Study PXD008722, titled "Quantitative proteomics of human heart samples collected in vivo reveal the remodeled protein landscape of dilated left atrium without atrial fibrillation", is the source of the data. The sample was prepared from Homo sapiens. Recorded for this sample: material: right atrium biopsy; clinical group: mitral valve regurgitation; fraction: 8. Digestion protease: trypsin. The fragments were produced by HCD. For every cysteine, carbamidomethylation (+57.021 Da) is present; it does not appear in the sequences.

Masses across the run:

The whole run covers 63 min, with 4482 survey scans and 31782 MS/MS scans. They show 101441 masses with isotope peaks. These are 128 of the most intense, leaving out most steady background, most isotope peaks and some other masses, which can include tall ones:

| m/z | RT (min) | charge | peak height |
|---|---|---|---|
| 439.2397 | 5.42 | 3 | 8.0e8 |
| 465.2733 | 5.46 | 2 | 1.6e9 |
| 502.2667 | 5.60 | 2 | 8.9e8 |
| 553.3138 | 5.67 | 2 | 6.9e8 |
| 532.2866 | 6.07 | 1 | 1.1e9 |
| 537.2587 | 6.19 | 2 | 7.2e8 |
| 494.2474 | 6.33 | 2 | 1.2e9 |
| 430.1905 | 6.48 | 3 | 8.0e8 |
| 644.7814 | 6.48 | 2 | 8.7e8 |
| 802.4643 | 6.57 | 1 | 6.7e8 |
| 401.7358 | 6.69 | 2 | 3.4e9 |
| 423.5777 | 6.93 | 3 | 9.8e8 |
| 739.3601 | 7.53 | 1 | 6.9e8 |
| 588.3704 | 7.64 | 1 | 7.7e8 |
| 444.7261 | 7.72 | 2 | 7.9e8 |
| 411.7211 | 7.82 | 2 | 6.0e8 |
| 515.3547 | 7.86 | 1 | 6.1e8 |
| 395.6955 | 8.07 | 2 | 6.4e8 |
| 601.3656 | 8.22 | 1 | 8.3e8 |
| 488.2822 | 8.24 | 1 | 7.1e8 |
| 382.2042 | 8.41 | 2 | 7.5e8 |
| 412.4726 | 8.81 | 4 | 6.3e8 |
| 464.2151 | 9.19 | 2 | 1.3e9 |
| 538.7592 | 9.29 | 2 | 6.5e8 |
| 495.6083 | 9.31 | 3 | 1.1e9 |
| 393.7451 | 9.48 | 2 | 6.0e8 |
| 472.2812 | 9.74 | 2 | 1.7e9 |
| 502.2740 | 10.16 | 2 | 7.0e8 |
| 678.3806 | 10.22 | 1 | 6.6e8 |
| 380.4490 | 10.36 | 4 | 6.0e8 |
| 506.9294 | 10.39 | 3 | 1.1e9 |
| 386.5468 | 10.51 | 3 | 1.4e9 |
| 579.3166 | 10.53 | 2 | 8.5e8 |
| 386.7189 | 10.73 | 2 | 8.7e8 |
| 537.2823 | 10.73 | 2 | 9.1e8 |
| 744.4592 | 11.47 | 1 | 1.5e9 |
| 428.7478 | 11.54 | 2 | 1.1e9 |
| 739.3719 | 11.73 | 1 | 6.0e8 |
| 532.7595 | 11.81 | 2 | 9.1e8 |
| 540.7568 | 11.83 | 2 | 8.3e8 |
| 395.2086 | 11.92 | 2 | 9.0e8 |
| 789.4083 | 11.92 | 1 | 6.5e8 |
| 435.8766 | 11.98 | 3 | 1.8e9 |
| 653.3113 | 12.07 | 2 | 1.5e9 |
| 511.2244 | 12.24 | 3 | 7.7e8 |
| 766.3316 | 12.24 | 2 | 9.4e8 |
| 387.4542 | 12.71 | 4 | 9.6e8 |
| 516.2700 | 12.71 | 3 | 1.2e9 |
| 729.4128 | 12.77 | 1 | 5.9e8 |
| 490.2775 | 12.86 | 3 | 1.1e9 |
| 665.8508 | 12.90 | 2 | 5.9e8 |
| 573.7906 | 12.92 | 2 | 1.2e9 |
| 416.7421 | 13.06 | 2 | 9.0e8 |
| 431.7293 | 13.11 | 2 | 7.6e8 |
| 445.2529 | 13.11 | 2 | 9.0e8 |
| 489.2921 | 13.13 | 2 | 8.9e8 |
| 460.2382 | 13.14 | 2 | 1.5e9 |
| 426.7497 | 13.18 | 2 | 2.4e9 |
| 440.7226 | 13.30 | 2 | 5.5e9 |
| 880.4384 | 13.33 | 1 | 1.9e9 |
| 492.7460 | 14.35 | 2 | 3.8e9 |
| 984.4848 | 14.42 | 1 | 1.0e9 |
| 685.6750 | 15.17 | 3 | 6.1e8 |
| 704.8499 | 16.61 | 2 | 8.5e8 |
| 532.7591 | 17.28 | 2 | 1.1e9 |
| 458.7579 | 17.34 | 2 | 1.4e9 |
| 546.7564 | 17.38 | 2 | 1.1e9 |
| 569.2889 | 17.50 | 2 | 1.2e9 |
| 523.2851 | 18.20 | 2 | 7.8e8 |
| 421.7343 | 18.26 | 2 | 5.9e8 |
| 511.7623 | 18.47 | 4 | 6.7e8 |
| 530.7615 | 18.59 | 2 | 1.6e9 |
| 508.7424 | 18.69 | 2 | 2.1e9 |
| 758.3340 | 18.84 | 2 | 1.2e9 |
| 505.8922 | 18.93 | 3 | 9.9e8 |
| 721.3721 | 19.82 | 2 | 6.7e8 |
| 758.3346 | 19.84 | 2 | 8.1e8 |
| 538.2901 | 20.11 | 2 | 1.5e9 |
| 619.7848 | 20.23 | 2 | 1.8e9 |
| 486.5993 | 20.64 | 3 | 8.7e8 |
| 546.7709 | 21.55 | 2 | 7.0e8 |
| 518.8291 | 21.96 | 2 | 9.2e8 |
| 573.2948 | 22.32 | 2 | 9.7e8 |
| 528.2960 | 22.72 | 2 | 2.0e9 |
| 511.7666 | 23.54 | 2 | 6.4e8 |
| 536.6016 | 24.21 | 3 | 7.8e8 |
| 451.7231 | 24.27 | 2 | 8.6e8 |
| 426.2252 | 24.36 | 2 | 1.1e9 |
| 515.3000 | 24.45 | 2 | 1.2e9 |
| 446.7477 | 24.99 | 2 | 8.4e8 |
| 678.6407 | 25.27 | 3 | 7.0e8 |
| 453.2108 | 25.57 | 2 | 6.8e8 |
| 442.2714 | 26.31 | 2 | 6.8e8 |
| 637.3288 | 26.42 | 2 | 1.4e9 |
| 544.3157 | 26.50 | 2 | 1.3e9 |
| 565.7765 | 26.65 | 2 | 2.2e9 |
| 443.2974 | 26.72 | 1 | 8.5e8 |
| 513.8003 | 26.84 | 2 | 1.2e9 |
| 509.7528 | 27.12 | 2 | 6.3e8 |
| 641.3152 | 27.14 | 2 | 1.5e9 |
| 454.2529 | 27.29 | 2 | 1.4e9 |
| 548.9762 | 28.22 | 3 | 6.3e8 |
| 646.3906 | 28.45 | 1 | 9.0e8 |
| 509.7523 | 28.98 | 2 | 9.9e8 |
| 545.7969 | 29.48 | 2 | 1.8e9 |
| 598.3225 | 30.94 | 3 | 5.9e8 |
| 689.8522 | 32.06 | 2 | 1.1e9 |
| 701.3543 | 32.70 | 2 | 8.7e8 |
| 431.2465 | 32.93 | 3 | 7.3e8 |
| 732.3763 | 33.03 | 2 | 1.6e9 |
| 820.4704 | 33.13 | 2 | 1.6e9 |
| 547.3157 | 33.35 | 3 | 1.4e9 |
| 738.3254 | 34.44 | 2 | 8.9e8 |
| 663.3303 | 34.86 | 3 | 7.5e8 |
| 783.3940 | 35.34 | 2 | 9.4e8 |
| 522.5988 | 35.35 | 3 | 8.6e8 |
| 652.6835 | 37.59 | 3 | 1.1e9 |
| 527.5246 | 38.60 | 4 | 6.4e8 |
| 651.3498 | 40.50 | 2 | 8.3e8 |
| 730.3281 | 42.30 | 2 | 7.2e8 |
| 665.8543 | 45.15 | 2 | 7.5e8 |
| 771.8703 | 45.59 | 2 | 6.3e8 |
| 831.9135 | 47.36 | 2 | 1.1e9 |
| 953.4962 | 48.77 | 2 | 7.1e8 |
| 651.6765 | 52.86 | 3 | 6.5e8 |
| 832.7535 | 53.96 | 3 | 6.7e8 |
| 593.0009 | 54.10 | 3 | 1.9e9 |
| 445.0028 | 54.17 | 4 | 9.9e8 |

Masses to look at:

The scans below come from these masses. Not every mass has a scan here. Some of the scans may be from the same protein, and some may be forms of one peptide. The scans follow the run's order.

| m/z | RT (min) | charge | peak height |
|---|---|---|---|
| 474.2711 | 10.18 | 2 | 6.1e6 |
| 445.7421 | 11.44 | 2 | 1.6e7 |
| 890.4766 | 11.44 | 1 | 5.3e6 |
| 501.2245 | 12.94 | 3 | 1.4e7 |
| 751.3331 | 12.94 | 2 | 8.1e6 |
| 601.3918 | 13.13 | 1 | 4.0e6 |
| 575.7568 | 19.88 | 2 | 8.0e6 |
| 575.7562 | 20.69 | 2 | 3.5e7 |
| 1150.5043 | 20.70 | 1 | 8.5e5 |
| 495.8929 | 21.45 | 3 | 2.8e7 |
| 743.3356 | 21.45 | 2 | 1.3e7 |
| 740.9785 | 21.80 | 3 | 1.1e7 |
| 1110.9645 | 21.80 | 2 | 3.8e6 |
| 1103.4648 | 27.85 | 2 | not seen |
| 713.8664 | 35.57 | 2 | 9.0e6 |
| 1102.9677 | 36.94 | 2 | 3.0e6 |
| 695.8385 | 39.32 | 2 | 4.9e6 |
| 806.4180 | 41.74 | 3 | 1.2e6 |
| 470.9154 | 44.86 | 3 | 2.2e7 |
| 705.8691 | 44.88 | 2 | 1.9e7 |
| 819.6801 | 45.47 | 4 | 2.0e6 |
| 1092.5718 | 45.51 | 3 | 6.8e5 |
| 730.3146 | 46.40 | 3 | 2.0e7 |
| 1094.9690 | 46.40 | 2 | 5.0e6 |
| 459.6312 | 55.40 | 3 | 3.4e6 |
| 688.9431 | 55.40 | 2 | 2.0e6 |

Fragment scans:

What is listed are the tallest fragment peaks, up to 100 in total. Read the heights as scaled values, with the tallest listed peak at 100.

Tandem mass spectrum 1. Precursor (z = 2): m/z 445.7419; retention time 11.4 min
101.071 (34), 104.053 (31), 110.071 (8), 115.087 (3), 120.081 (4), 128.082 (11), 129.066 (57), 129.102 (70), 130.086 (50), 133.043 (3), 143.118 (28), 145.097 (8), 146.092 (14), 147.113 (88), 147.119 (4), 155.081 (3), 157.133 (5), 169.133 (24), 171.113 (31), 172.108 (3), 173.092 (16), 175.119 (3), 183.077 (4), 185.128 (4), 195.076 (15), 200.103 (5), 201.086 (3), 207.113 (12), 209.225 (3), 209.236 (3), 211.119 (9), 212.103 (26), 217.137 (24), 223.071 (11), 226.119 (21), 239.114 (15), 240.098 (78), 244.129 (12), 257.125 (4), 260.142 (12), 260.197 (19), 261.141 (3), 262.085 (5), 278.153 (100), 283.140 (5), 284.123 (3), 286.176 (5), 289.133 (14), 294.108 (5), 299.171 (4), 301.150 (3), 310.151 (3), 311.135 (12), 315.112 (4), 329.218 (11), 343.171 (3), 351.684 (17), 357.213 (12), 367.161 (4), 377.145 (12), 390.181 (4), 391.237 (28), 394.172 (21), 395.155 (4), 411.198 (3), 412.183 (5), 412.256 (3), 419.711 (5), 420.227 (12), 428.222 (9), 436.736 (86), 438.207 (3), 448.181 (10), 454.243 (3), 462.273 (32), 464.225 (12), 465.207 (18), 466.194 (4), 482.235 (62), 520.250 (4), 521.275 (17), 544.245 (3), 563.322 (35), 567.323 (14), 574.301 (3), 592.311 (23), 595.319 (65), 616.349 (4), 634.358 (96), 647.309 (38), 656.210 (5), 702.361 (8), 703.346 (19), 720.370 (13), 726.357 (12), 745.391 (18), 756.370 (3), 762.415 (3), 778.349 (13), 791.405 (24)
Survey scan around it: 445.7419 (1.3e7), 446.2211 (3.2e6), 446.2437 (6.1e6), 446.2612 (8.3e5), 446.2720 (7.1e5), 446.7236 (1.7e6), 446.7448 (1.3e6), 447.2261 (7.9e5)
Peak identities:
278.15,y2
634.36,y6
147.11,y1
436.74,prec-H2O 2+
240.10,b2-NH3
129.10,y1-H2O
595.32,b6-H2O
482.24,b5-H2O
130.09,y1-NH3
563.32,y5
101.07,a1
462.27,y4
104.05,M immonium
391.24,y3
226.12,int(ATA-H2O)
745.39,y7-NH3
173.09,int(AT)
239.11,b2-H2O
311.14,b3-NH3
357.21,int(ATAI)
260.14,y2-H2O
726.36,b7-H2O
244.13,int(ATA)
145.10,int(AT-CO)
200.10,int(QA)
412.18,b4-NH3
286.18,int(TAI)
157.13,int(AI-CO)
283.14,int(QAT-H2O)
257.13,b2
185.13,int(AI)
616.35,y6-H2O
411.20,b4-H2O
310.15,b3-H2O
762.42,y7
172.11,int(QA-CO)
155.08,int(AT-H2O)
301.15,int(QAT)
Likeliest peptide: QQATAIMK - high

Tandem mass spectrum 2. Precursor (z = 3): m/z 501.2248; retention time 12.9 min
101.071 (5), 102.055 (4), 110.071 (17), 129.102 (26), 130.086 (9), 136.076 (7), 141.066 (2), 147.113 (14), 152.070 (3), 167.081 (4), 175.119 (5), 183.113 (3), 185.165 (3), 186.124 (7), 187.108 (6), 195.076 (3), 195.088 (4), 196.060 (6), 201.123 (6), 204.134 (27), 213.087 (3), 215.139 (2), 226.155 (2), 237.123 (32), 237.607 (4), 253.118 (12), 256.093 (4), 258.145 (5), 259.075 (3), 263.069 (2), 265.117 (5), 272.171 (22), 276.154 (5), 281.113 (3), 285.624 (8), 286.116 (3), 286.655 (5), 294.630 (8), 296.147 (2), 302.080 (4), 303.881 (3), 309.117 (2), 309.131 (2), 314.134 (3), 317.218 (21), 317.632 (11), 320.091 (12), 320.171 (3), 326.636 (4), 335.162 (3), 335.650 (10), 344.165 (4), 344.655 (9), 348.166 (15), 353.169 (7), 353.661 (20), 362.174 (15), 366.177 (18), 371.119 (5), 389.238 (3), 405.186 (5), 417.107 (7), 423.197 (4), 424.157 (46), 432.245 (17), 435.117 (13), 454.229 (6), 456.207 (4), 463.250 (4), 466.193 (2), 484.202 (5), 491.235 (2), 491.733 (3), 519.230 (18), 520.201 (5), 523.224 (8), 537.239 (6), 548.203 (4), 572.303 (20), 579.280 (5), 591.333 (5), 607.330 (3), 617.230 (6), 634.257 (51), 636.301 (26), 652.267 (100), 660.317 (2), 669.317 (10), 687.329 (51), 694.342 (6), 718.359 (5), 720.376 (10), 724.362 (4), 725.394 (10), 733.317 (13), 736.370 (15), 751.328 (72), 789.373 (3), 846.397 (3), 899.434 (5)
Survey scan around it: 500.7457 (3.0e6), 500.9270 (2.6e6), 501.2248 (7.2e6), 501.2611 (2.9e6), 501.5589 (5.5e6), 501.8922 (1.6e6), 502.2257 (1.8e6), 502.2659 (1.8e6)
Peak identities:
652.27,b6
751.33,prec 2+
687.33,y7-CH4SO
634.26,b6-H2O
424.16,int(HGND)
204.13,y2
129.10,y1-H2O
636.30,y6
317.22,y3
572.30,y6-CH4SO
519.23,b5-H2O
366.18,b3
432.25,y4
110.07,H immonium
348.17,b3-H2O
147.11,y1
435.12,int(DGM(ox)D)
320.09,int(DGM(ox))
317.63,b6-H2O 2+
130.09,y1-NH3
186.12,y2-H2O
187.11,y2-NH3
201.12,a2
537.24,b5
579.28,y5
405.19,b4-H2O
102.06,a1
195.09,int(HG)
326.64,b6 2+
423.20,b4
263.07,int(M(ox)D)
309.13,int(HGN)
Likeliest peptide: EVHGNDVDGM(ox)DLGK - high

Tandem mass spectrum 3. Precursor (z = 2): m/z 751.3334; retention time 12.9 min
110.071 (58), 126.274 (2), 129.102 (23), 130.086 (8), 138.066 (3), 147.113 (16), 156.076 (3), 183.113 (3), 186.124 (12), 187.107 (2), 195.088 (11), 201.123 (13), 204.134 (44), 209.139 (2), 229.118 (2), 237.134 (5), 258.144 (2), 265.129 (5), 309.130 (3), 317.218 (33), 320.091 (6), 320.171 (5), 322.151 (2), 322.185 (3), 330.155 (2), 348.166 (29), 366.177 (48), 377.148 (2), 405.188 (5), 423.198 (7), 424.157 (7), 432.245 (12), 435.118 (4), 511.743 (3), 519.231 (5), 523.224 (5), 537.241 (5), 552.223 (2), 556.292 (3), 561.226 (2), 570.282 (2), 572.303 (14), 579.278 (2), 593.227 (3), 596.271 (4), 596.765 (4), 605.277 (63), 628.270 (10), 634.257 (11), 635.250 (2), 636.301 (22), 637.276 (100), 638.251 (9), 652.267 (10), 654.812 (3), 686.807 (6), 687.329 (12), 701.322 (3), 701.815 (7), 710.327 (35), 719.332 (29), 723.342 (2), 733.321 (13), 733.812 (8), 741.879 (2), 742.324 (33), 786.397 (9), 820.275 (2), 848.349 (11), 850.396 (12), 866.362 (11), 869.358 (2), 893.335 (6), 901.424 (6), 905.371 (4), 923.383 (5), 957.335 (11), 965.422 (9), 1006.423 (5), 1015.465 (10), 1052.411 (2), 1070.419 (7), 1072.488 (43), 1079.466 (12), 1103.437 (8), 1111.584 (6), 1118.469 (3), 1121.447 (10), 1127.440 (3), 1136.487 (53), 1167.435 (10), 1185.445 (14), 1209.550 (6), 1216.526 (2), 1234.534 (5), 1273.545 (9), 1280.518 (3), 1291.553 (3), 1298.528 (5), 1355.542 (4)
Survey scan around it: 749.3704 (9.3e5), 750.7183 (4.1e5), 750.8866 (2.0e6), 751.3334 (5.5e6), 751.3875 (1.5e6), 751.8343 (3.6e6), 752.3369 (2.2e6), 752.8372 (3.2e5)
The same neutral mass as scan 2, in a different charge state and at about the same time. Recurring here: scan 2's b5, b6, y1, y2, y3, y4, y5 and y6.
Peak identities:
637.28,y12 2+
605.28,y12-CH4SO 2+
110.07,H immonium
1136.49,y11
366.18,b3
204.13,y2
1072.49,y11-CH4SO
742.32,prec-H2O 2+
317.22,y3
719.33,prec-CH4SO 2+
348.17,b3-H2O
129.10,y1-H2O
636.30,y6
147.11,y1
572.30,y6-CH4SO
1185.45,b11
201.12,a2
733.32,b7-H2O
432.25,y4
850.40,y8
1079.47,y10
186.12,y2-H2O
687.33,y7-CH4SO
866.36,b8
195.09,int(HG)
634.26,b6-H2O
848.35,b8-H2O
1015.47,y10-CH4SO
1121.45,b11-CH4SO
652.27,b6
1167.44,b11-H2O
628.27,y12-H2O 2+
965.42,y9
1273.55,y12
786.40,y8-CH4SO
130.09,y1-NH3
424.16,int(HGND)
1070.42,b10
423.20,b4
686.81,y13 2+
1209.55,y12-CH4SO
901.42,y9-CH4SO
320.09,int(DGM(ox))
1298.53,b12
237.13,int(VH)
405.19,b4-H2O
923.38,b9
1006.42,b10-CH4SO
519.23,b5-H2O
1234.53,b12-CH4SO
537.24,b5
435.12,int(DGM(ox)D)
905.37,b9-H2O
1355.54,b13
654.81,y13-CH4SO 2+
1118.47,y11-H2O
1291.55,b13-CH4SO
593.23,b11 2+
1280.52,b12-H2O
309.13,int(HGN)
579.28,y5
1052.41,b10-H2O
229.12,b2
209.14,int(VH-CO)
187.11,y2-NH3
Likeliest peptide: EVHGNDVDGM(ox)DLGK - high

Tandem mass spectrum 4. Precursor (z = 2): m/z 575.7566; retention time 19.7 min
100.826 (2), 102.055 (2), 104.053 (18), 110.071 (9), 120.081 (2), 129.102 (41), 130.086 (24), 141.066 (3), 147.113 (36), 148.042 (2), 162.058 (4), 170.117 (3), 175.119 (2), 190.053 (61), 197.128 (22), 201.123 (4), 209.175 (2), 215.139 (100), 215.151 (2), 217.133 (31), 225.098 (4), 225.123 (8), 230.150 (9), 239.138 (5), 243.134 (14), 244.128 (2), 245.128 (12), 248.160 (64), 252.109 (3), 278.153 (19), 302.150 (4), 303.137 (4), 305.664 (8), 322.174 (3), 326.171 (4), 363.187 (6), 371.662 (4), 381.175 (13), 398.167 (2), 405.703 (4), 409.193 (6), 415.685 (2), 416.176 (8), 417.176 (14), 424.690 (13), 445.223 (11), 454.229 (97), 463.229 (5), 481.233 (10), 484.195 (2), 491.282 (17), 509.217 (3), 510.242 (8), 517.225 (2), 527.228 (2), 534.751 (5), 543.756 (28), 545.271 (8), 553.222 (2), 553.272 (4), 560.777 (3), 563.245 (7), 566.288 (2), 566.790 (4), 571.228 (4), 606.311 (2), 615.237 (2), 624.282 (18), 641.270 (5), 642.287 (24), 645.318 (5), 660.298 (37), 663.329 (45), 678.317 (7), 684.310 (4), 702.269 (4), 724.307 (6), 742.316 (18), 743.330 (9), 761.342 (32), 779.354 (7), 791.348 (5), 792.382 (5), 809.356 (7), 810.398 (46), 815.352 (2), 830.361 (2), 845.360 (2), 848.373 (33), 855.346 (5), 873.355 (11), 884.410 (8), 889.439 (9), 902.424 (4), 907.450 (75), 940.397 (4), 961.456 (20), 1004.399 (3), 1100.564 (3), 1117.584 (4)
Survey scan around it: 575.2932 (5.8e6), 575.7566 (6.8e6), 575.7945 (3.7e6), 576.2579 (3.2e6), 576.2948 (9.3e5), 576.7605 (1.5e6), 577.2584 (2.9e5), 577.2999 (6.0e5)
Peak identities:
190.05,b1
129.10,y1-H2O
147.11,y1
848.37,y7
761.34,y6
543.76,prec-CH4SO 2+
130.09,y1-NH3
961.46,y8
278.15,y2
624.28,y5
104.05,M immonium
742.32,b6
381.18,y6 2+
424.69,y7 2+
873.36,b7
481.23,y8 2+
743.33,y6-H2O
110.07,H immonium
416.18,y7-NH3 2+
510.24,y4
678.32,b6-CH4SO
809.36,b7-CH4SO
724.31,b6-H2O
409.19,y3
239.14,b2-CH4SO
855.35,b7-H2O
641.27,b5
463.23,b4-CH4SO
326.17,b3-CH4SO
162.06,a1
940.40,b8-CH4SO
371.66,b6 2+
303.14,b2
1004.40,b8
509.22,b4-H2O
415.69,y7-H2O 2+
845.36,a7
484.20,int(HNTM)
527.23,b4
830.36,y7-H2O
Likeliest peptide: (ac)-M(ox)LSHNTMMK - high

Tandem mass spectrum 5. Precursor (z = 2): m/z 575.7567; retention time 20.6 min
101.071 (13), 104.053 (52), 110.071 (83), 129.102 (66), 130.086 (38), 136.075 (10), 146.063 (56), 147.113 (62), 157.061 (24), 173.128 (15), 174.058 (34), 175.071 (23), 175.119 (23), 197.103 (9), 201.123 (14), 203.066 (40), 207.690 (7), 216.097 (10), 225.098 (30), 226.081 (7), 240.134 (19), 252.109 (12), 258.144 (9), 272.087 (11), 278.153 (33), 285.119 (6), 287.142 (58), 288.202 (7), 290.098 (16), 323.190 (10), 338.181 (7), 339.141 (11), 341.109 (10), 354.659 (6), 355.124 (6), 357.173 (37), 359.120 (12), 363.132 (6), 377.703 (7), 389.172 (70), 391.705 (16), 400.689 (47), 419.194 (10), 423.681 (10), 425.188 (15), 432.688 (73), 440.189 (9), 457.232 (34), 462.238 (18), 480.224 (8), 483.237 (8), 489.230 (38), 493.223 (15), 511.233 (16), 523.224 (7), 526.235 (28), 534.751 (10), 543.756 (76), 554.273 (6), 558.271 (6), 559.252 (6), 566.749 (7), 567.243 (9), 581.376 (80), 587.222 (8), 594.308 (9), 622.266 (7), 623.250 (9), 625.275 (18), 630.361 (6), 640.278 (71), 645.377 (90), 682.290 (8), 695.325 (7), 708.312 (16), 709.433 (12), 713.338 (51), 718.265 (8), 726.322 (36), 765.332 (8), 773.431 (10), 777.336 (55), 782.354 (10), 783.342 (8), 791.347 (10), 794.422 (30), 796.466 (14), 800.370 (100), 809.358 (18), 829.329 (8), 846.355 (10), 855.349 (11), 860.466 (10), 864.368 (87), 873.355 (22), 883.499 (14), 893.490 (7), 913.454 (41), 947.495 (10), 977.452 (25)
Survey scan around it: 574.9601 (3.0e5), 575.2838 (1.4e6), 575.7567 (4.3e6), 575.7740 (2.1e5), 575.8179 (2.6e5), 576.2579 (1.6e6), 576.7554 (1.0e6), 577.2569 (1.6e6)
Same precursor as scan 4. A modification may sit on another residue here, which would move the fragments between the two sites. Shared peaks include that scan's b7, y1 and y2.
Peak identities:
800.37,y7-CH4SO
864.37,y7
110.07,H immonium
543.76,prec-CH4SO 2+
432.69,y7 2+
640.28,y5
389.17,y6 2+
129.10,y1-H2O
147.11,y1
287.14,b2
146.06,a1
777.34,y6
104.05,M immonium
713.34,y6-CH4SO
400.69,y7-CH4SO 2+
913.45,y8-CH4SO
130.09,y1-NH3
489.23,y8 2+
357.17,y6-CH4SO 2+
726.32,b6
174.06,b1
457.23,y8-CH4SO 2+
278.15,y2
225.10,int(SH)
526.24,y4
977.45,y8
873.36,b7
625.28,b5
462.24,y4-CH4SO
809.36,b7-CH4SO
511.23,b4
708.31,b6-H2O
425.19,y3
493.22,b4-H2O
173.13,int(LS-CO)
201.12,int(LS)
252.11,int(HN)
855.35,b7-H2O
339.14,int(SHN)
846.36,y7-H2O
423.68,y7-H2O 2+
216.10,int(NT)
567.24,prec-NH3 2+
197.10,int(SH-CO)
623.25,y5-NH3
440.19,int(SHNT)
483.24,a4
480.22,y8-H2O 2+
566.75,prec-H2O 2+
622.27,y5-H2O
338.18,int(LSH)
363.13,int(NTM(ox))
354.66,b6-H2O 2+
Likeliest peptide: (ac)-MLSHNTM(ox)MK - high

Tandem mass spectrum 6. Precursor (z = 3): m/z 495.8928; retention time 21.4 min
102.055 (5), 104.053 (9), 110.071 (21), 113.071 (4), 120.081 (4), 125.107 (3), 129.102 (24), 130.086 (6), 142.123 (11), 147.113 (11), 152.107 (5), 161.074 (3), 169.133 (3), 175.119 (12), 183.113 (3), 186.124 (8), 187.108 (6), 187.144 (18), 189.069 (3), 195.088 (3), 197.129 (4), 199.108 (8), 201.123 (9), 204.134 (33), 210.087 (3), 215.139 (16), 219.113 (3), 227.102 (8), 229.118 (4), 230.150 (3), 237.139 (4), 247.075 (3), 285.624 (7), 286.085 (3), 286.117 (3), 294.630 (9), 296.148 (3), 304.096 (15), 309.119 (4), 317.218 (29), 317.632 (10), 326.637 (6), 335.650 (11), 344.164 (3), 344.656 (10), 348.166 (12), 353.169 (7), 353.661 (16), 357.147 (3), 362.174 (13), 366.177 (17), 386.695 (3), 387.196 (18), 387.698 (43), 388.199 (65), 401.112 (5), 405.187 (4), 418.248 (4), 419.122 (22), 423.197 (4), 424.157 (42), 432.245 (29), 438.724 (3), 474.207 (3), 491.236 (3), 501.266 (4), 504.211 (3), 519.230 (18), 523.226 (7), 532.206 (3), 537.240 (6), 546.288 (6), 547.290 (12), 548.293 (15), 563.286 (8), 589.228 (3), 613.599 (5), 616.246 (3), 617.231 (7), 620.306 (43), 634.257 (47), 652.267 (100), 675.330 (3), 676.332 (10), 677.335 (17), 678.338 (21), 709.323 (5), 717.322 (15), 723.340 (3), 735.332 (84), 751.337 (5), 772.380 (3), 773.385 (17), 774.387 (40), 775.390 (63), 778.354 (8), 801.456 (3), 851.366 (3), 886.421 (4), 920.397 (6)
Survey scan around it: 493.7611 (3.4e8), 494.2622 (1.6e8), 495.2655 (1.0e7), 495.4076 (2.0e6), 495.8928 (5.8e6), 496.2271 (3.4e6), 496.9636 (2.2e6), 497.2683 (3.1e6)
Against scan 3, this peptide measures about 16.00 Da lighter. Shared peaks include that scan's b3, b4, b5, b6, y1, y2, y3 and y4. Moved by the same mass: that scan's y5 to 563.29, y6 to 620.31.
Peak identities:
652.27,b6
735.33,y7
634.26,b6-H2O
620.31,y6
424.16,int(HGND)
204.13,y2
317.22,y3
432.25,y4
129.10,y1-H2O
419.12,int(DGMD)
110.07,H immonium
519.23,b5-H2O
366.18,b3
717.32,y7-H2O
304.10,int(DGM)
348.17,b3-H2O
147.11,y1
317.63,b6-H2O 2+
104.05,M immonium
201.12,a2
563.29,y5
186.12,y2-H2O
537.24,b5
326.64,b6 2+
187.11,y2-NH3
130.09,y1-NH3
751.34,b7
102.06,a1
405.19,b4-H2O
229.12,b2
423.20,b4
195.09,int(HG)
247.08,int(MD)
189.07,int(GM)
723.34,a7
161.07,int(GM-CO)
Likeliest peptide: EVHGNDVDGMDLGK - high

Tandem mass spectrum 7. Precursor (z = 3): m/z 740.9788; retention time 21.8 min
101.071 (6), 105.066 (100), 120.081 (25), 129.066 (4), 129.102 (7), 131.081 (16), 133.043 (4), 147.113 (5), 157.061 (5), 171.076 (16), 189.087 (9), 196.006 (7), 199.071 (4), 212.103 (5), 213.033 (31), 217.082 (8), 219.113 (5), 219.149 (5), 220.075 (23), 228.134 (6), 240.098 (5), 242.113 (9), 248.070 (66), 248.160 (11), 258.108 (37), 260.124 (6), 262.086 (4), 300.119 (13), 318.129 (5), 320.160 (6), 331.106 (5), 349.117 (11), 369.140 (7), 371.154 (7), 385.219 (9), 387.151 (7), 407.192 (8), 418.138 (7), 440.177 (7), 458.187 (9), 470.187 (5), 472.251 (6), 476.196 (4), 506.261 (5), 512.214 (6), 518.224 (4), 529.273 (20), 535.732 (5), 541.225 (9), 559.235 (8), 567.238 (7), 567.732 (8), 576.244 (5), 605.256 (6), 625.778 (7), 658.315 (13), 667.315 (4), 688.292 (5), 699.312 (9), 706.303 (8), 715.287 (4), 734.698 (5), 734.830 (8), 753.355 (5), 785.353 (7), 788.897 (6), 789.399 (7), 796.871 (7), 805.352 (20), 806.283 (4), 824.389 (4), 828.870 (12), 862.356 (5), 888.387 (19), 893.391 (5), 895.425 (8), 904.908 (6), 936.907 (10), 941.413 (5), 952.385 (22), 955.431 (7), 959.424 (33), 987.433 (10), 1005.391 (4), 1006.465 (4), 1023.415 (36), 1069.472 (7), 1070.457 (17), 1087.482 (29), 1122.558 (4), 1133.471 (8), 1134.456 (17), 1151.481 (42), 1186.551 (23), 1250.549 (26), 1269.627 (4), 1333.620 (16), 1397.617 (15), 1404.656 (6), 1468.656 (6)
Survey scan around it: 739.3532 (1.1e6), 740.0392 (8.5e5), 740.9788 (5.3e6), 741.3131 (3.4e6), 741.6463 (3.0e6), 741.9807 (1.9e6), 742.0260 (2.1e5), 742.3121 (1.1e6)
Peak identities:
248.07,b2
1151.48,y10
1023.42,y9
959.42,y9-CH4SO
1087.48,y10-CH4SO
1250.55,y11
120.08,F immonium
220.08,a2
1186.55,y11-CH4SO
952.39,y8
529.27,y5
805.35,y7
888.39,y8-CH4SO
1134.46,y10-NH3
171.08,int(TS-H2O)
1333.62,y12-CH4SO
1397.62,y12
300.12,int(TSE-H2O)
658.32,y6
828.87,y15 2+
349.12,b3
248.16,y2
987.43,y18 2+
936.91,y17 2+
699.31,y12 2+
242.11,int(STA-H2O)
385.22,y3
189.09,int(TS)
567.73,y10-NH3 2+
217.08,int(SE)
1133.47,y10-H2O
734.83,y13 2+
407.19,int(STAF)
796.87,y15-CH4SO 2+
625.78,y11 2+
955.43,y18-CH4SO 2+
785.35,y14 2+
418.14,b4-H2O
129.10,y1-H2O
567.24,y10-H2O 2+
904.91,y17-CH4SO 2+
1468.66,y13
472.25,y4
228.13,int(VQ)
101.07,Q immonium
320.16,int(TAF)
260.12,int(STA)
1404.66,y13-CH4SO
512.21,y9 2+
331.11,b3-H2O
893.39,y16 2+
147.11,y1
576.24,y10 2+
318.13,int(TSE)
219.11,int(AF)
753.36,y14-CH4SO 2+
133.04,C(cam) immonium
199.07,int(SE-H2O)
667.32,y12-CH4SO 2+
262.09,int(CT)
Likeliest peptide: SCTSESTAFVQAM(ox)M(ox)EGSHTK - high

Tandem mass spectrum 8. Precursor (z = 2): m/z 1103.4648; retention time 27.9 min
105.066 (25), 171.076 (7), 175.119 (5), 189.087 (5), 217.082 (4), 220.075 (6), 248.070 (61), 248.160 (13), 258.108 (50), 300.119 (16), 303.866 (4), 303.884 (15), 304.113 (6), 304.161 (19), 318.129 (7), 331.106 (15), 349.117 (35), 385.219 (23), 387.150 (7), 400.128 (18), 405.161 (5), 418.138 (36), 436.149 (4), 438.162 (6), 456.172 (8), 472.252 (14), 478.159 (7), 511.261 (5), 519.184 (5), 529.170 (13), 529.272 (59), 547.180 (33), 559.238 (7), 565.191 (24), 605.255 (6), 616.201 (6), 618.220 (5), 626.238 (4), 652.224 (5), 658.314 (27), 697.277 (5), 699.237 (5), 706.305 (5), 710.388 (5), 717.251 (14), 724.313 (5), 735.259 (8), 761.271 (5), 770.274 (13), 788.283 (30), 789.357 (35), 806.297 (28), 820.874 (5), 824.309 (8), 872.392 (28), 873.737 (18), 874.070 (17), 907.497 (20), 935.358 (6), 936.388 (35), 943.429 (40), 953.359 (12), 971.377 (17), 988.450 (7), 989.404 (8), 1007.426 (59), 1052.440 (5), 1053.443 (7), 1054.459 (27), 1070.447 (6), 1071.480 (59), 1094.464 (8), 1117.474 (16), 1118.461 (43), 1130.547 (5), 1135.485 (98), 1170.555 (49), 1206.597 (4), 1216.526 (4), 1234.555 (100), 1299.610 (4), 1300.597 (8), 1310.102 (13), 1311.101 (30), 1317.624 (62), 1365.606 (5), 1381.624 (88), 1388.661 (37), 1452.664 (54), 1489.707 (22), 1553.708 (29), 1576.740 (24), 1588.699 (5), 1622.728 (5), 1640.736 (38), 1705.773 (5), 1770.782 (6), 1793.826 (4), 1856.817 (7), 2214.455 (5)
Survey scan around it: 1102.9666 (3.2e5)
Peak identities:
1234.56,y11
1135.49,y10
1381.62,y12
1317.62,y12-CH4SO
248.07,b2
1007.43,y9
529.27,y5
1452.66,y13
1170.56,y11-CH4SO
1118.46,y10-NH3
943.43,y9-CH4SO
1640.74,y15
1388.66,y13-CH4SO
418.14,b4-H2O
789.36,y7
349.12,b3
936.39,y8
547.18,b5-H2O
1553.71,y14
806.30,b8-H2O
872.39,y8-CH4SO
658.31,y6
565.19,b5
1576.74,y15-CH4SO
385.22,y3
1489.71,y14-CH4SO
971.38,b9
1117.47,y10-H2O
300.12,int(TSE-H2O)
331.11,b3-H2O
472.25,y4
248.16,y2
953.36,b9-H2O
824.31,b8
735.26,b7-H2O
171.08,int(TS-H2O)
318.13,int(TSE)
1856.82,y17
559.24,y10-H2O 2+
478.16,int(CTSE)
1053.44,b10-H2O isotope
1070.45,b10
220.08,a2
304.11,int(SES)
1705.77,y16-CH4SO
1622.73,y15-H2O
511.26,y5-H2O
405.16,int(TSES)
189.09,int(TS)
652.22,b6
820.87,y15 2+
1052.44,b10-H2O
217.08,int(SE)
436.15,b4
Likeliest peptide: SCTSESTAFVQAM(ox)MEGSHTK at M+1 - fairly high

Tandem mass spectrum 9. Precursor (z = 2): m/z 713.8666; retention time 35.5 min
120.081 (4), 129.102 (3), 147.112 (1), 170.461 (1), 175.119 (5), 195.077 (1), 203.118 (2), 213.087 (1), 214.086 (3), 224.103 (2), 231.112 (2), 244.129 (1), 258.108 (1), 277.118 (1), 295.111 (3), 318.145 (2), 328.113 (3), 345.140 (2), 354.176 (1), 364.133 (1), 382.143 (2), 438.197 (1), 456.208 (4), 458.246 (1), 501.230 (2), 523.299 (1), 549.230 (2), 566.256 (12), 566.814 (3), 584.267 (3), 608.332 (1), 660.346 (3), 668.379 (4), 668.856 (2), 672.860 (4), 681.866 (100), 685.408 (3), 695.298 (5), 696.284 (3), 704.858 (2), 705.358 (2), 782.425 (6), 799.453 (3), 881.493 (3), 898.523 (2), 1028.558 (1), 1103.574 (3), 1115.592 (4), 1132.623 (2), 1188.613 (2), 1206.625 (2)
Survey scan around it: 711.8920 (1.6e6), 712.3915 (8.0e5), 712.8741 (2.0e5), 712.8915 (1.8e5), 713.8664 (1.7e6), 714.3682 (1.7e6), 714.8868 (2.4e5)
Peak identities:
681.87,prec-CH4SO 2+
782.43,y7-NH3
175.12,y1
668.38,y6-NH3
120.08,F immonium
1115.59,y10-NH3
685.41,y6
881.49,y8-NH3
295.11,b2
799.45,y7
566.81,y10 2+
705.36,prec-NH3 2+
704.86,prec-H2O 2+
231.11,b2-CH4SO
382.14,b3
318.15,b3-CH4SO
1132.62,y10
1188.61,b11-CH4SO
898.52,y8
1028.56,y9-NH3
523.30,y9 2+
364.13,b3-H2O
458.25,y4-NH3
Likeliest peptide: FM(ox)SFVNPLSGRR - high

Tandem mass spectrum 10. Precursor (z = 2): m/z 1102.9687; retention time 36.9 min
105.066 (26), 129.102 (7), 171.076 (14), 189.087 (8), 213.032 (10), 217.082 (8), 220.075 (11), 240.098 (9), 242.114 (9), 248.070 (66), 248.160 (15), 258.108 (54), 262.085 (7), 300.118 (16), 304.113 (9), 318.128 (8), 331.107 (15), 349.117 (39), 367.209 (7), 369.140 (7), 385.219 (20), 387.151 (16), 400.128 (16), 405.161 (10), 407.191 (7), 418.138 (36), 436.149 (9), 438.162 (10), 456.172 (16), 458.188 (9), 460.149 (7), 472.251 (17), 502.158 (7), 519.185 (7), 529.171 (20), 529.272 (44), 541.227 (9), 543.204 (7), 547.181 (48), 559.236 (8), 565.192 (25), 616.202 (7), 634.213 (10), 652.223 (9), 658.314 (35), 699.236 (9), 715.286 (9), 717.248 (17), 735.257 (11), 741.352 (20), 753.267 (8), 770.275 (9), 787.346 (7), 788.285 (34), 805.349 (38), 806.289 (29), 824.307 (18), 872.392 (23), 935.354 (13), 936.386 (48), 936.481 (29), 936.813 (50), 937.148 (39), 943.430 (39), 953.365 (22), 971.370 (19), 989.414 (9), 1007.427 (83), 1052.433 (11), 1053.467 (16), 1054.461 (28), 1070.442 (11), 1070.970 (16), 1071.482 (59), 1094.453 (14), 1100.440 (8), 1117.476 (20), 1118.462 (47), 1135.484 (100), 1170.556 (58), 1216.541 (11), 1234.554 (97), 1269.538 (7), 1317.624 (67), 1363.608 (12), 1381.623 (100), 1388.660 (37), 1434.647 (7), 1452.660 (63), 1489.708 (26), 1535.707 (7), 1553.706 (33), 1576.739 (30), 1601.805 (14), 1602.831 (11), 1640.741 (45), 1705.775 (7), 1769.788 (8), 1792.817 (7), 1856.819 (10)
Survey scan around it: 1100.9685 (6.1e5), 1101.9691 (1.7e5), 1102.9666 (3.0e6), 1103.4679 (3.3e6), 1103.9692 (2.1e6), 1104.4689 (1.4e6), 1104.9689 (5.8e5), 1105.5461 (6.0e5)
Compared with scan 7, the neutral mass is about 15.99 Da lighter. Recurring here: scan 7's b2, b3, y2, y3, y4, y5, y6 and y7. Moved by the same mass: scan 7's y8 to 936.39, y9 to 1007.43, y10 to 1135.48, y11 to 1234.55, y12 to 1381.62.
Peak identities:
1381.62,y12
1135.48,y10
1234.55,y11
1007.43,y9
1317.62,y12-CH4SO
248.07,b2
1452.66,y13
1071.48,y10-CH4SO
1170.56,y11-CH4SO
547.18,b5-H2O
936.39,y8
1118.46,y10-NH3
1640.74,y15
529.27,y5
349.12,b3
943.43,y9-CH4SO
805.35,y7
1388.66,y13-CH4SO
418.14,b4-H2O
658.31,y6
1553.71,y14
1576.74,y15-CH4SO
1489.71,y14-CH4SO
565.19,b5
872.39,y8-CH4SO
953.37,b9-H2O
385.22,y3
1117.48,y10-H2O
741.35,y7-CH4SO
971.37,b9
824.31,b8
472.25,y4
1070.97,prec-CH4SO 2+
300.12,int(TSE-H2O)
248.16,y2
331.11,b3-H2O
171.08,int(TS-H2O)
1094.45,prec-NH3 2+
1363.61,y12-H2O
735.26,b7-H2O
1052.43,b10-H2O
1070.44,b10
1216.54,y11-H2O
220.08,a2
405.16,int(TSES)
634.21,b6-H2O
1856.82,y17
652.22,b6
436.15,b4
989.41,y9-H2O
304.11,int(SES)
189.09,int(TS)
753.27,b7
1769.79,y16
559.24,y10-H2O 2+
318.13,int(TSE)
217.08,int(SE)
1535.71,y14-H2O
129.10,y1-H2O
407.19,int(STAF)
367.21,y3-H2O
1792.82,y17-CH4SO
1705.78,y16-CH4SO
262.09,int(CT)
1269.54,b12
787.35,y7-H2O
1434.65,y13-H2O
Likeliest peptide: SCTSESTAFVQAMM(ox)EGSHTK - high

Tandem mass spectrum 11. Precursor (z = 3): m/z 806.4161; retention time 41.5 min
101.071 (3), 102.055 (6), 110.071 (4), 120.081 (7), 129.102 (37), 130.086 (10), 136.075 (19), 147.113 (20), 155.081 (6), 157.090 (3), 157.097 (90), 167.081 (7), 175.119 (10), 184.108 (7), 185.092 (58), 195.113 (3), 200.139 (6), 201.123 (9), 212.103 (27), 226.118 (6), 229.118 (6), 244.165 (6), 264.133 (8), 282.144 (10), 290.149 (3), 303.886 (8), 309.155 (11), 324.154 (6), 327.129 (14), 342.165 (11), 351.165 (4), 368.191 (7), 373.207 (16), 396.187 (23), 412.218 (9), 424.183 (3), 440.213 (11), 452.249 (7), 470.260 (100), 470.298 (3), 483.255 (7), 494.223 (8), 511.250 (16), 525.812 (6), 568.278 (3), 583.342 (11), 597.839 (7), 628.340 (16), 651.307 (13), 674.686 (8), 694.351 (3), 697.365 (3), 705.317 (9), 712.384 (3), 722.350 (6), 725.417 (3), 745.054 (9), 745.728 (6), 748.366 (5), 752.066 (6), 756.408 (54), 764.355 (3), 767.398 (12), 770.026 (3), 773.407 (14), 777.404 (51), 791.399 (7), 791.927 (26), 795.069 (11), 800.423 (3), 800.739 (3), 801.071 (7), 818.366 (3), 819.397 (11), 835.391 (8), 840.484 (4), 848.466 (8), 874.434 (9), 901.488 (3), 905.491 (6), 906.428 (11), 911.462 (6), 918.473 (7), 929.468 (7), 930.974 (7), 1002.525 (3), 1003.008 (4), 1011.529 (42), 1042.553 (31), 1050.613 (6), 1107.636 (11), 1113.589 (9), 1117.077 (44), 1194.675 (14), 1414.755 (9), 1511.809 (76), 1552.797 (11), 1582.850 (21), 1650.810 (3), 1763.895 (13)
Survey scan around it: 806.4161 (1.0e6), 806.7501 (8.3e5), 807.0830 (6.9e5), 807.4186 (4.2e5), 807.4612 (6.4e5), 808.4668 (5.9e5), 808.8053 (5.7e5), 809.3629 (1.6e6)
Peak identities:
470.26,y4
157.10,a2
1511.81,y14
185.09,b2
756.41,y14 2+
777.40,y22 3+
1117.08,y21 2+
1011.53,y19 2+
129.10,y1-H2O
212.10,int(PN)
791.93,y15 2+
396.19,b4
1582.85,y15
147.11,y1
136.08,Y immonium
511.25,int(PDNIA)
373.21,y3
1194.68,y11
327.13,int(NPD)
651.31,int(PNPDNI)
309.16,int(PPN)
583.34,y5
440.21,int(PDNI)
906.43,b9
1107.64,y10
282.14,b3
130.09,y1-NH3
1414.76,y13
745.05,y21 3+
264.13,b3-H2O
835.39,b8
848.47,y16 2+
801.07,prec-NH3 3+ isotope
452.25,y4-H2O
368.19,a4
597.84,y11 2+
184.11,int(PN-CO)
167.08,b2-H2O
324.15,int(PPE)
1050.61,y9
102.06,E immonium
525.81,y9 2+
905.49,y17 2+
155.08,int(PG)
226.12,int(APG)
840.48,y7
1003.01,y19-NH3 2+
195.11,int(PP)
712.38,y6
1002.53,y19-H2O 2+
800.74,prec-NH3 3+
424.18,int(PNPD)
818.37,b8-NH3
Likeliest peptide: SPPNPDNIAPGYSGPLKEIPPEK - high

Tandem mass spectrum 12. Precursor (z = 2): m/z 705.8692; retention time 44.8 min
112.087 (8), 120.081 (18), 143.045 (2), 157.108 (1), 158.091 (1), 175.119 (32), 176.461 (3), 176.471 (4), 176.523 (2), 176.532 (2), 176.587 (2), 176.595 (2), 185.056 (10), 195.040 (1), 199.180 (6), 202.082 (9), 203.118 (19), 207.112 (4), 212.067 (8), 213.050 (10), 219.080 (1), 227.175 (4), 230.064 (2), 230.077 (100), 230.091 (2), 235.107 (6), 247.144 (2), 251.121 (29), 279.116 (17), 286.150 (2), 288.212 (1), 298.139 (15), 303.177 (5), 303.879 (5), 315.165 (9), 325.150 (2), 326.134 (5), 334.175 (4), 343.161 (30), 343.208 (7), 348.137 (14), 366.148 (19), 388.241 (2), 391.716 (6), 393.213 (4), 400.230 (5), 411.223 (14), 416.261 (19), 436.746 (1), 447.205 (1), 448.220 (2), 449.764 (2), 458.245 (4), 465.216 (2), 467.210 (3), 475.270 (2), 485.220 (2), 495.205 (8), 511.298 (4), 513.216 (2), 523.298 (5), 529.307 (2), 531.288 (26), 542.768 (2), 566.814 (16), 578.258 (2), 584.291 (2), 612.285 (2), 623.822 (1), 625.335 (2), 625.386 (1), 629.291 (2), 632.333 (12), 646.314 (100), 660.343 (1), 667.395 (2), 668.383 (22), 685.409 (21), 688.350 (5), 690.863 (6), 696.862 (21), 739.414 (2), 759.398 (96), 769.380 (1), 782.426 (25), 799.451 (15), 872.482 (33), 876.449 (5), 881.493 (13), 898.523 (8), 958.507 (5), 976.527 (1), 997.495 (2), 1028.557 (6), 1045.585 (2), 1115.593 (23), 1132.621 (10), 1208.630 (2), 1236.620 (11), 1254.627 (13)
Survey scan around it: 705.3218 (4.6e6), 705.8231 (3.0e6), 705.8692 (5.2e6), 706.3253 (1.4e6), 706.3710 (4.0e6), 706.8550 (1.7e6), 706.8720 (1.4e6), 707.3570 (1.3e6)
Relative to scan 9, this peptide measures about 15.99 Da lighter. Shared peaks include that scan's y1, y6, y7, y8, y9 2+, y10 and y10 2+. Moved by the same mass: scan 9's b2 to 279.12, b3 to 366.15.
Peak identities:
175.12,y1
251.12,a2
782.43,y7-NH3
1115.59,y10-NH3
668.38,y6-NH3
696.86,prec-H2O 2+
685.41,y6
366.15,b3
120.08,F immonium
279.12,b2
566.81,y10 2+
799.45,y7
348.14,b3-H2O
881.49,y8-NH3
632.33,y11 2+
1236.62,b11
1132.62,y10
898.52,y8
112.09,R-NH3 immonium
495.21,b4-H2O
343.21,y6 2+
1028.56,y9-NH3
391.72,y7-NH3 2+
400.23,y7 2+
523.30,y9 2+
334.18,int(SFV)
458.25,y4-NH3
511.30,int(PLSGR)
513.22,b4
584.29,a5
485.22,a4
475.27,y4
449.76,y8 2+
1208.63,a11
612.29,b5
448.22,int(SFVN)
388.24,y3
1045.59,y9
465.22,int(MSFV)
667.40,y6-H2O
158.09,y1-NH3
157.11,y1-H2O
623.82,y11-NH3 2+
Likeliest peptide: FMSFVNPLSGRR - high

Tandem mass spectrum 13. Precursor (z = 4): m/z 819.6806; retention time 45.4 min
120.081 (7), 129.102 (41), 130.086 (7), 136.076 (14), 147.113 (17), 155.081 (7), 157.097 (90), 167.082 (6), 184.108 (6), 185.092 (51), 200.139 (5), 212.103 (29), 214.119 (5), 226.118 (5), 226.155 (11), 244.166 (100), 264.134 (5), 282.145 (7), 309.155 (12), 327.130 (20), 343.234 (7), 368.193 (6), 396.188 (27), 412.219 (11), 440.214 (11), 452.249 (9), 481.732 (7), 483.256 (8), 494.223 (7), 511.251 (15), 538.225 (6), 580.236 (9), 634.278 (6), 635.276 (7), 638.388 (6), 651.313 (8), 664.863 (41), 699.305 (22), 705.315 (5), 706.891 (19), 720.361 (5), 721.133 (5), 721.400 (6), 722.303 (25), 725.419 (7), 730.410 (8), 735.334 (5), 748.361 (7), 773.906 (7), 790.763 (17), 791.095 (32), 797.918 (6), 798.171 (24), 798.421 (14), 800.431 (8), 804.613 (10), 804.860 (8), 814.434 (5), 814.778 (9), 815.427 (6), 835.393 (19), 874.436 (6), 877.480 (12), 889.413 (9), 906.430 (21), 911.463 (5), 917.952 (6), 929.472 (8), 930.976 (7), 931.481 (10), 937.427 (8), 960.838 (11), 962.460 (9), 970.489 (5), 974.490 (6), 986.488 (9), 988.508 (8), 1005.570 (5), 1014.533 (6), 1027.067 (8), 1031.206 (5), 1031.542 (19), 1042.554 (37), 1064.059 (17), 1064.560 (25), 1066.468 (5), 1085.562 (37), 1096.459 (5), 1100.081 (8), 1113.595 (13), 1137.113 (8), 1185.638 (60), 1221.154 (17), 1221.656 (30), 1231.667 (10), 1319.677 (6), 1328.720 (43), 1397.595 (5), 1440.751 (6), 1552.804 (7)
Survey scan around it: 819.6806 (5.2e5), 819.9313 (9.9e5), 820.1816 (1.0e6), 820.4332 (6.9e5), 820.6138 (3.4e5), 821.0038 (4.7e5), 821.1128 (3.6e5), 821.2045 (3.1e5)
Relative to scan 11, this peptide measures about 858.47 Da heavier. Recurring here: scan 11's b2, b3, b4, b8, b9 and y1. Shifted by that mass, divided by the ion's charge: that scan's y3 to 1231.67 (y11 here), y4 to 1328.72 (y12 here), y11 2+ to 1027.07 (y19 2+ here), y14 2+ to 1185.64 (y22 2+ here), y15 2+ to 1221.15 (y23 2+ here).
Peak identities:
244.17,y2
157.10,a2
1185.64,y22 2+
185.09,b2
1328.72,y12
664.86,y12 2+
129.10,y1-H2O
791.10,y22 3+ isotope
1221.66,y23 2+ isotope
212.10,int(PN)
396.19,b4
722.30,b7
906.43,b9
327.13,int(NPD)
835.39,b8
790.76,y22 3+
1221.15,y23 2+
147.11,y1
511.25,int(PDNIA)
136.08,Y immonium
877.48,y8
309.16,int(PPN)
226.16,y2-H2O
440.21,int(PDNI)
960.84,y27 3+
1231.67,y11
889.41,b9-NH3
452.25,int(PPEK)
1027.07,y19 2+
730.41,y7
1100.08,y20-NH3 2+
1137.11,y21 2+
651.31,int(PNPDNI)
282.15,b3
635.28,int(PPNPDN)
120.08,F immonium
155.08,int(PG)
130.09,y1-NH3
343.23,y3
1440.75,y27 2+
974.49,b19 2+
538.23,int(PNPDN)
184.11,int(PN-CO)
167.08,b2-H2O
721.40,y13 2+
815.43,prec-NH3 4+
917.95,b18 2+
797.92,y30 4+
368.19,a4
814.43,y23 3+
1005.57,y9
264.13,b3-H2O
1031.21,y29 3+
226.12,int(APG)
Likeliest peptide: SPPNPDNIAPGYSGPLKEIPPEKFNTTAVPK - high

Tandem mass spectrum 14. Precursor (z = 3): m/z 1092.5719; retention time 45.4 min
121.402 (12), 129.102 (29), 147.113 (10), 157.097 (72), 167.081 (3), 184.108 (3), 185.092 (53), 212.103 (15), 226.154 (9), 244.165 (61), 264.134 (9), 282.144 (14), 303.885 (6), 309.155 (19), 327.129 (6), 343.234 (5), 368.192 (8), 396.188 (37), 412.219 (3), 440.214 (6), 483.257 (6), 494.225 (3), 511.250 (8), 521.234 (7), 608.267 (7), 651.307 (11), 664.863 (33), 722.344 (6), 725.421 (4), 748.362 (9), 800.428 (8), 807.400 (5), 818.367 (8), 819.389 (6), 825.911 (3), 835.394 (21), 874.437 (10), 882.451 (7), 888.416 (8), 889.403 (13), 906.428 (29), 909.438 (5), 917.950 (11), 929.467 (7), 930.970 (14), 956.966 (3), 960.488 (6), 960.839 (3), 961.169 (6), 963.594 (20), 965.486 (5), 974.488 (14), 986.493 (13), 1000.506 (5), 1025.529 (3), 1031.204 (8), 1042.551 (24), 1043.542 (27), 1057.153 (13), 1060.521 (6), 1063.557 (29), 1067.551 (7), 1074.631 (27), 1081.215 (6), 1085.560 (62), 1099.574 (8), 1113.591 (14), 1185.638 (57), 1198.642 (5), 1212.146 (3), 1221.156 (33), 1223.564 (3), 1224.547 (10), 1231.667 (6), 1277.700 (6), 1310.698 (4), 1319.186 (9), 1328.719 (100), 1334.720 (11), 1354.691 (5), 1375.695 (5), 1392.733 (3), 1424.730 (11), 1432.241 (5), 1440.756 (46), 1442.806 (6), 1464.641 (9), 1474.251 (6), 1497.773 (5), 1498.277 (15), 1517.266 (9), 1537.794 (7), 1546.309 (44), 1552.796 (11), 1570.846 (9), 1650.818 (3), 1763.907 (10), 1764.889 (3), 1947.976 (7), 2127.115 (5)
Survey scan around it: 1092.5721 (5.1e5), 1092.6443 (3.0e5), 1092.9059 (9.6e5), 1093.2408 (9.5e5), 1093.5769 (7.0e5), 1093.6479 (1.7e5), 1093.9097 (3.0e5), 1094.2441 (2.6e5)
The same neutral mass as scan 13, in a different charge state and at about the same time. Recurring here: scan 13's y3, y11, y12, y12 2+, y22 2+, y23 2+, y27 2+ and y29 3+.
Peak identities:
1328.72,y12
157.10,a2
244.17,y2
1185.64,y22 2+
185.09,b2
1440.76,y27 2+
1546.31,y29 2+
396.19,b4
1221.16,y23 2+
664.86,y12 2+
129.10,y1-H2O
1063.56,y30 3+
906.43,b9
835.39,b8
309.16,int(PPN)
212.10,int(PN)
1498.28,y28 2+ isotope
282.14,b3
974.49,b19 2+
889.40,b9-NH3
917.95,b18 2+
1334.72,y25 2+
651.31,int(PNPDNI)
147.11,y1
226.15,y2-H2O
1570.85,y14
264.13,b3-H2O
818.37,b8-NH3
1031.20,y29 3+
511.25,int(PDNIA)
888.42,b9-H2O
368.19,a4
608.27,b6
1947.98,b19
1537.79,y29-NH3 2+
521.23,int(PPNPD)
1277.70,y24 2+
327.13,int(NPD)
1231.67,y11
440.21,int(PDNI)
1432.24,y27-NH3 2+
807.40,a8
1497.77,y28 2+
909.44,b18-NH3 2+
343.23,y3
965.49,b19-H2O 2+
1310.70,y12-H2O
167.08,b2-H2O
1212.15,y23-H2O 2+
1223.56,b12
184.11,int(PN-CO)
Likeliest peptide: SPPNPDNIAPGYSGPLKEIPPEKFNTTAVPK - high

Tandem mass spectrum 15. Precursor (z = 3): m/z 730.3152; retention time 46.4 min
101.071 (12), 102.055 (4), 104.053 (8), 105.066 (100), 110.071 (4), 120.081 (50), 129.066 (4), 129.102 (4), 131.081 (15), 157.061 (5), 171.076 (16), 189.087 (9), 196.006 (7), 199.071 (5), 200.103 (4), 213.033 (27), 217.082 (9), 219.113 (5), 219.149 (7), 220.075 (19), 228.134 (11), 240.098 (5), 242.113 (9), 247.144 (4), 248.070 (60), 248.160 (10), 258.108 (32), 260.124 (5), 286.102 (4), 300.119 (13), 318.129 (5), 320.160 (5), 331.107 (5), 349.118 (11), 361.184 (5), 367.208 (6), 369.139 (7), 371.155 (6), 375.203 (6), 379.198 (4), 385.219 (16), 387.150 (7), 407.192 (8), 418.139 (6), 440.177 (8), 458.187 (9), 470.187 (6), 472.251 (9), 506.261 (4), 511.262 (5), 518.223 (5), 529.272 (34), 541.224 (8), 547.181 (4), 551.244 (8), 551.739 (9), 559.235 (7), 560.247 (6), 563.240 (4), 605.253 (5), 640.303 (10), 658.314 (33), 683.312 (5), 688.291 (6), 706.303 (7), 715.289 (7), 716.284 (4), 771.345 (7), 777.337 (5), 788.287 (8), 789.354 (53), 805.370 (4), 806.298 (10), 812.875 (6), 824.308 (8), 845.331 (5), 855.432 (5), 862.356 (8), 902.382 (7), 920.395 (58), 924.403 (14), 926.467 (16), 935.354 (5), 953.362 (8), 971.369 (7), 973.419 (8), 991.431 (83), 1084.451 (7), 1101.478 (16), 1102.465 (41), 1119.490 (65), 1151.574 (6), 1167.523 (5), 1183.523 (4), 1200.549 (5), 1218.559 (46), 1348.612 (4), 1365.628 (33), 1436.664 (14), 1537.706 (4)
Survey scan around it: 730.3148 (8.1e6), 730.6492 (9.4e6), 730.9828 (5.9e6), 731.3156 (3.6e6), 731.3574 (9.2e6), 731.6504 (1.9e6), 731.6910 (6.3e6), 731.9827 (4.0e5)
Relative to scan 10, the neutral mass is about 16.00 Da lighter. Shared peaks include that scan's b3, b8, b9, y2, y3, y4, y5 and y6. Moved by the same mass: that scan's y7 to 789.35, y8 to 920.40, y9 to 991.43, y10 to 1119.49, y11 to 1218.56.
Peak identities:
991.43,y9
1119.49,y10
248.07,b2
920.40,y8
789.35,y7
120.08,F immonium
1218.56,y11
1102.47,y10-NH3
529.27,y5
1365.63,y12
658.31,y6
220.08,a2
171.08,int(TS-H2O)
385.22,y3
1101.48,y10-H2O
1436.66,y13
300.12,int(TSE-H2O)
101.07,Q immonium
228.13,int(VQ)
349.12,b3
806.30,b8-H2O
248.16,y2
640.30,y6-H2O
189.09,int(TS)
242.11,int(STA-H2O)
472.25,y4
217.08,int(SE)
551.74,y10-NH3 2+
104.05,M immonium
551.24,y10-H2O 2+
824.31,b8
973.42,y9-H2O
407.19,int(STAF)
953.36,b9-H2O
971.37,b9
902.38,y8-H2O
771.35,y7-H2O
219.15,int(FV-CO)
812.88,y15 2+
367.21,y3-H2O
375.20,int(FVQ)
560.25,y10 2+
418.14,b4-H2O
260.12,int(STA)
320.16,int(TAF)
511.26,y5-H2O
683.31,y12 2+
331.11,b3-H2O
1200.55,y11-H2O
219.11,int(AF)
199.07,int(SE-H2O)
318.13,int(TSE)
200.10,int(QA)
547.18,b5-H2O
247.14,int(FV)
129.10,y1-H2O
102.06,E immonium
110.07,H immonium
1348.61,y12-NH3
1537.71,y14
Likeliest peptide: SCTSESTAFVQAMMEGSHTK - high

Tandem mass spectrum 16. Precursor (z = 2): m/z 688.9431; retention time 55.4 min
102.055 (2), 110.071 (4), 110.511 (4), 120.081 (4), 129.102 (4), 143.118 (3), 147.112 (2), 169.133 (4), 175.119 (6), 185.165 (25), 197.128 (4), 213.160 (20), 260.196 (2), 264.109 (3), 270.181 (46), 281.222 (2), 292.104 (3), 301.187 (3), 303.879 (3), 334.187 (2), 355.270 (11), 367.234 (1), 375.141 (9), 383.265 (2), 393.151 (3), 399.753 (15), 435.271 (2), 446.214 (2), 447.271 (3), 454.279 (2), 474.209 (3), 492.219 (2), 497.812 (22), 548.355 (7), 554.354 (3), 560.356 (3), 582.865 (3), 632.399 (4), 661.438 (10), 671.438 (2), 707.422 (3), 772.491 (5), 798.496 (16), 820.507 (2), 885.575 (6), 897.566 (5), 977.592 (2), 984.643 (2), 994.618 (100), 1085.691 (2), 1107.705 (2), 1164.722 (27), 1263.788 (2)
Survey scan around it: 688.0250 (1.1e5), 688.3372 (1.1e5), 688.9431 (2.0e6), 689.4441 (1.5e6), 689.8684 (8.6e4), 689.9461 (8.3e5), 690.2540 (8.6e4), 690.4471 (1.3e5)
Peak identities:
994.62,y8
270.18,b3
1164.72,y10
185.17,a2
497.81,y8 2+
213.16,b2
798.50,y6
399.75,y6 2+
355.27,a4
661.44,y5
548.36,y4
175.12,y1
897.57,y7
110.07,H immonium
169.13,int(PV-CO)
120.08,F immonium
632.40,y11 2+
197.13,int(PV)
554.35,y9 2+
447.27,int(LPVH)
582.87,y10 2+
560.36,int(PVHLL)
707.42,int(PVHLLF)
334.19,int(PVH)
435.27,y3
1263.79,y11
977.59,y8-NH3
1107.71,y9
383.27,b4
367.23,int(VGLP)
Likeliest peptide: LVGLPVHLLFLR - high

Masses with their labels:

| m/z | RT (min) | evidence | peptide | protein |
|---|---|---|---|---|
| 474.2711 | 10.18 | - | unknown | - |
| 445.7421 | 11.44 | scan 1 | QQATAIMK | MYOZ2 |
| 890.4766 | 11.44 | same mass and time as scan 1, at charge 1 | QQATAIMK | MYOZ2 |
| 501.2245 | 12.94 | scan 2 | EVHGNDVDGM(ox)DLGK | MYOZ2 |
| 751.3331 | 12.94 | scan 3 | EVHGNDVDGM(ox)DLGK | MYOZ2 |
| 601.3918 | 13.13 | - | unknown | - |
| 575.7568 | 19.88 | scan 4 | (ac)-M(ox)LSHNTMMK | MYOZ2 |
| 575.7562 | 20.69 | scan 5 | (ac)-MLSHNTM(ox)MK | MYOZ2 |
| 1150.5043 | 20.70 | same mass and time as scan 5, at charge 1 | (ac)-MLSHNTM(ox)MK | MYOZ2 |
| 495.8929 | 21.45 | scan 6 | EVHGNDVDGMDLGK | MYOZ2 |
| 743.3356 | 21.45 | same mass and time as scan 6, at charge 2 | EVHGNDVDGMDLGK | MYOZ2 |
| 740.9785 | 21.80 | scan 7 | SCTSESTAFVQAM(ox)M(ox)EGSHTK | CPT1B |
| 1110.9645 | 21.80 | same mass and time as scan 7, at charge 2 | SCTSESTAFVQAM(ox)M(ox)EGSHTK | CPT1B |
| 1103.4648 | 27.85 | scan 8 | SCTSESTAFVQAM(ox)MEGSHTK at M+1 | CPT1B |
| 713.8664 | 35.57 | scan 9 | FM(ox)SFVNPLSGRR | MYOZ2 |
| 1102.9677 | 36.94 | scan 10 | SCTSESTAFVQAMM(ox)EGSHTK | CPT1B |
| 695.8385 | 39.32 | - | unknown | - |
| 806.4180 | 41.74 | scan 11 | SPPNPDNIAPGYSGPLKEIPPEK | MYOZ2 |
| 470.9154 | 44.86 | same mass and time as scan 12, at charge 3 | FMSFVNPLSGRR | MYOZ2 |
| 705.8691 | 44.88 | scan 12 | FMSFVNPLSGRR | MYOZ2 |
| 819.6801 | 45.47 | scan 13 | SPPNPDNIAPGYSGPLKEIPPEKFNTTAVPK | MYOZ2 |
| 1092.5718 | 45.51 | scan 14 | SPPNPDNIAPGYSGPLKEIPPEKFNTTAVPK | MYOZ2 |
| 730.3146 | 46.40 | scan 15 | SCTSESTAFVQAMMEGSHTK | CPT1B |
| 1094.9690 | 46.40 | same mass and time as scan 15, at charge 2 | SCTSESTAFVQAMMEGSHTK | CPT1B |
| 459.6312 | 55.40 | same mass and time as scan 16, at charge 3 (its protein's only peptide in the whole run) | LVGLPVHLLFLR | C6orf136 (rests on one peptide) |
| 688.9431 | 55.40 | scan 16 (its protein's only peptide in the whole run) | LVGLPVHLLFLR | C6orf136 (rests on one peptide) |

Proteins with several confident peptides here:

- Scans 1, 2, 3, 4, 5, 6, 9, 11, 12, 13 and 14: 6 peptides of Myozenin-2 (MYOZ2, Q9NPC6). These scans cover residues 1-9, 13-34, 116-146 and 219-230 of its 264 residues.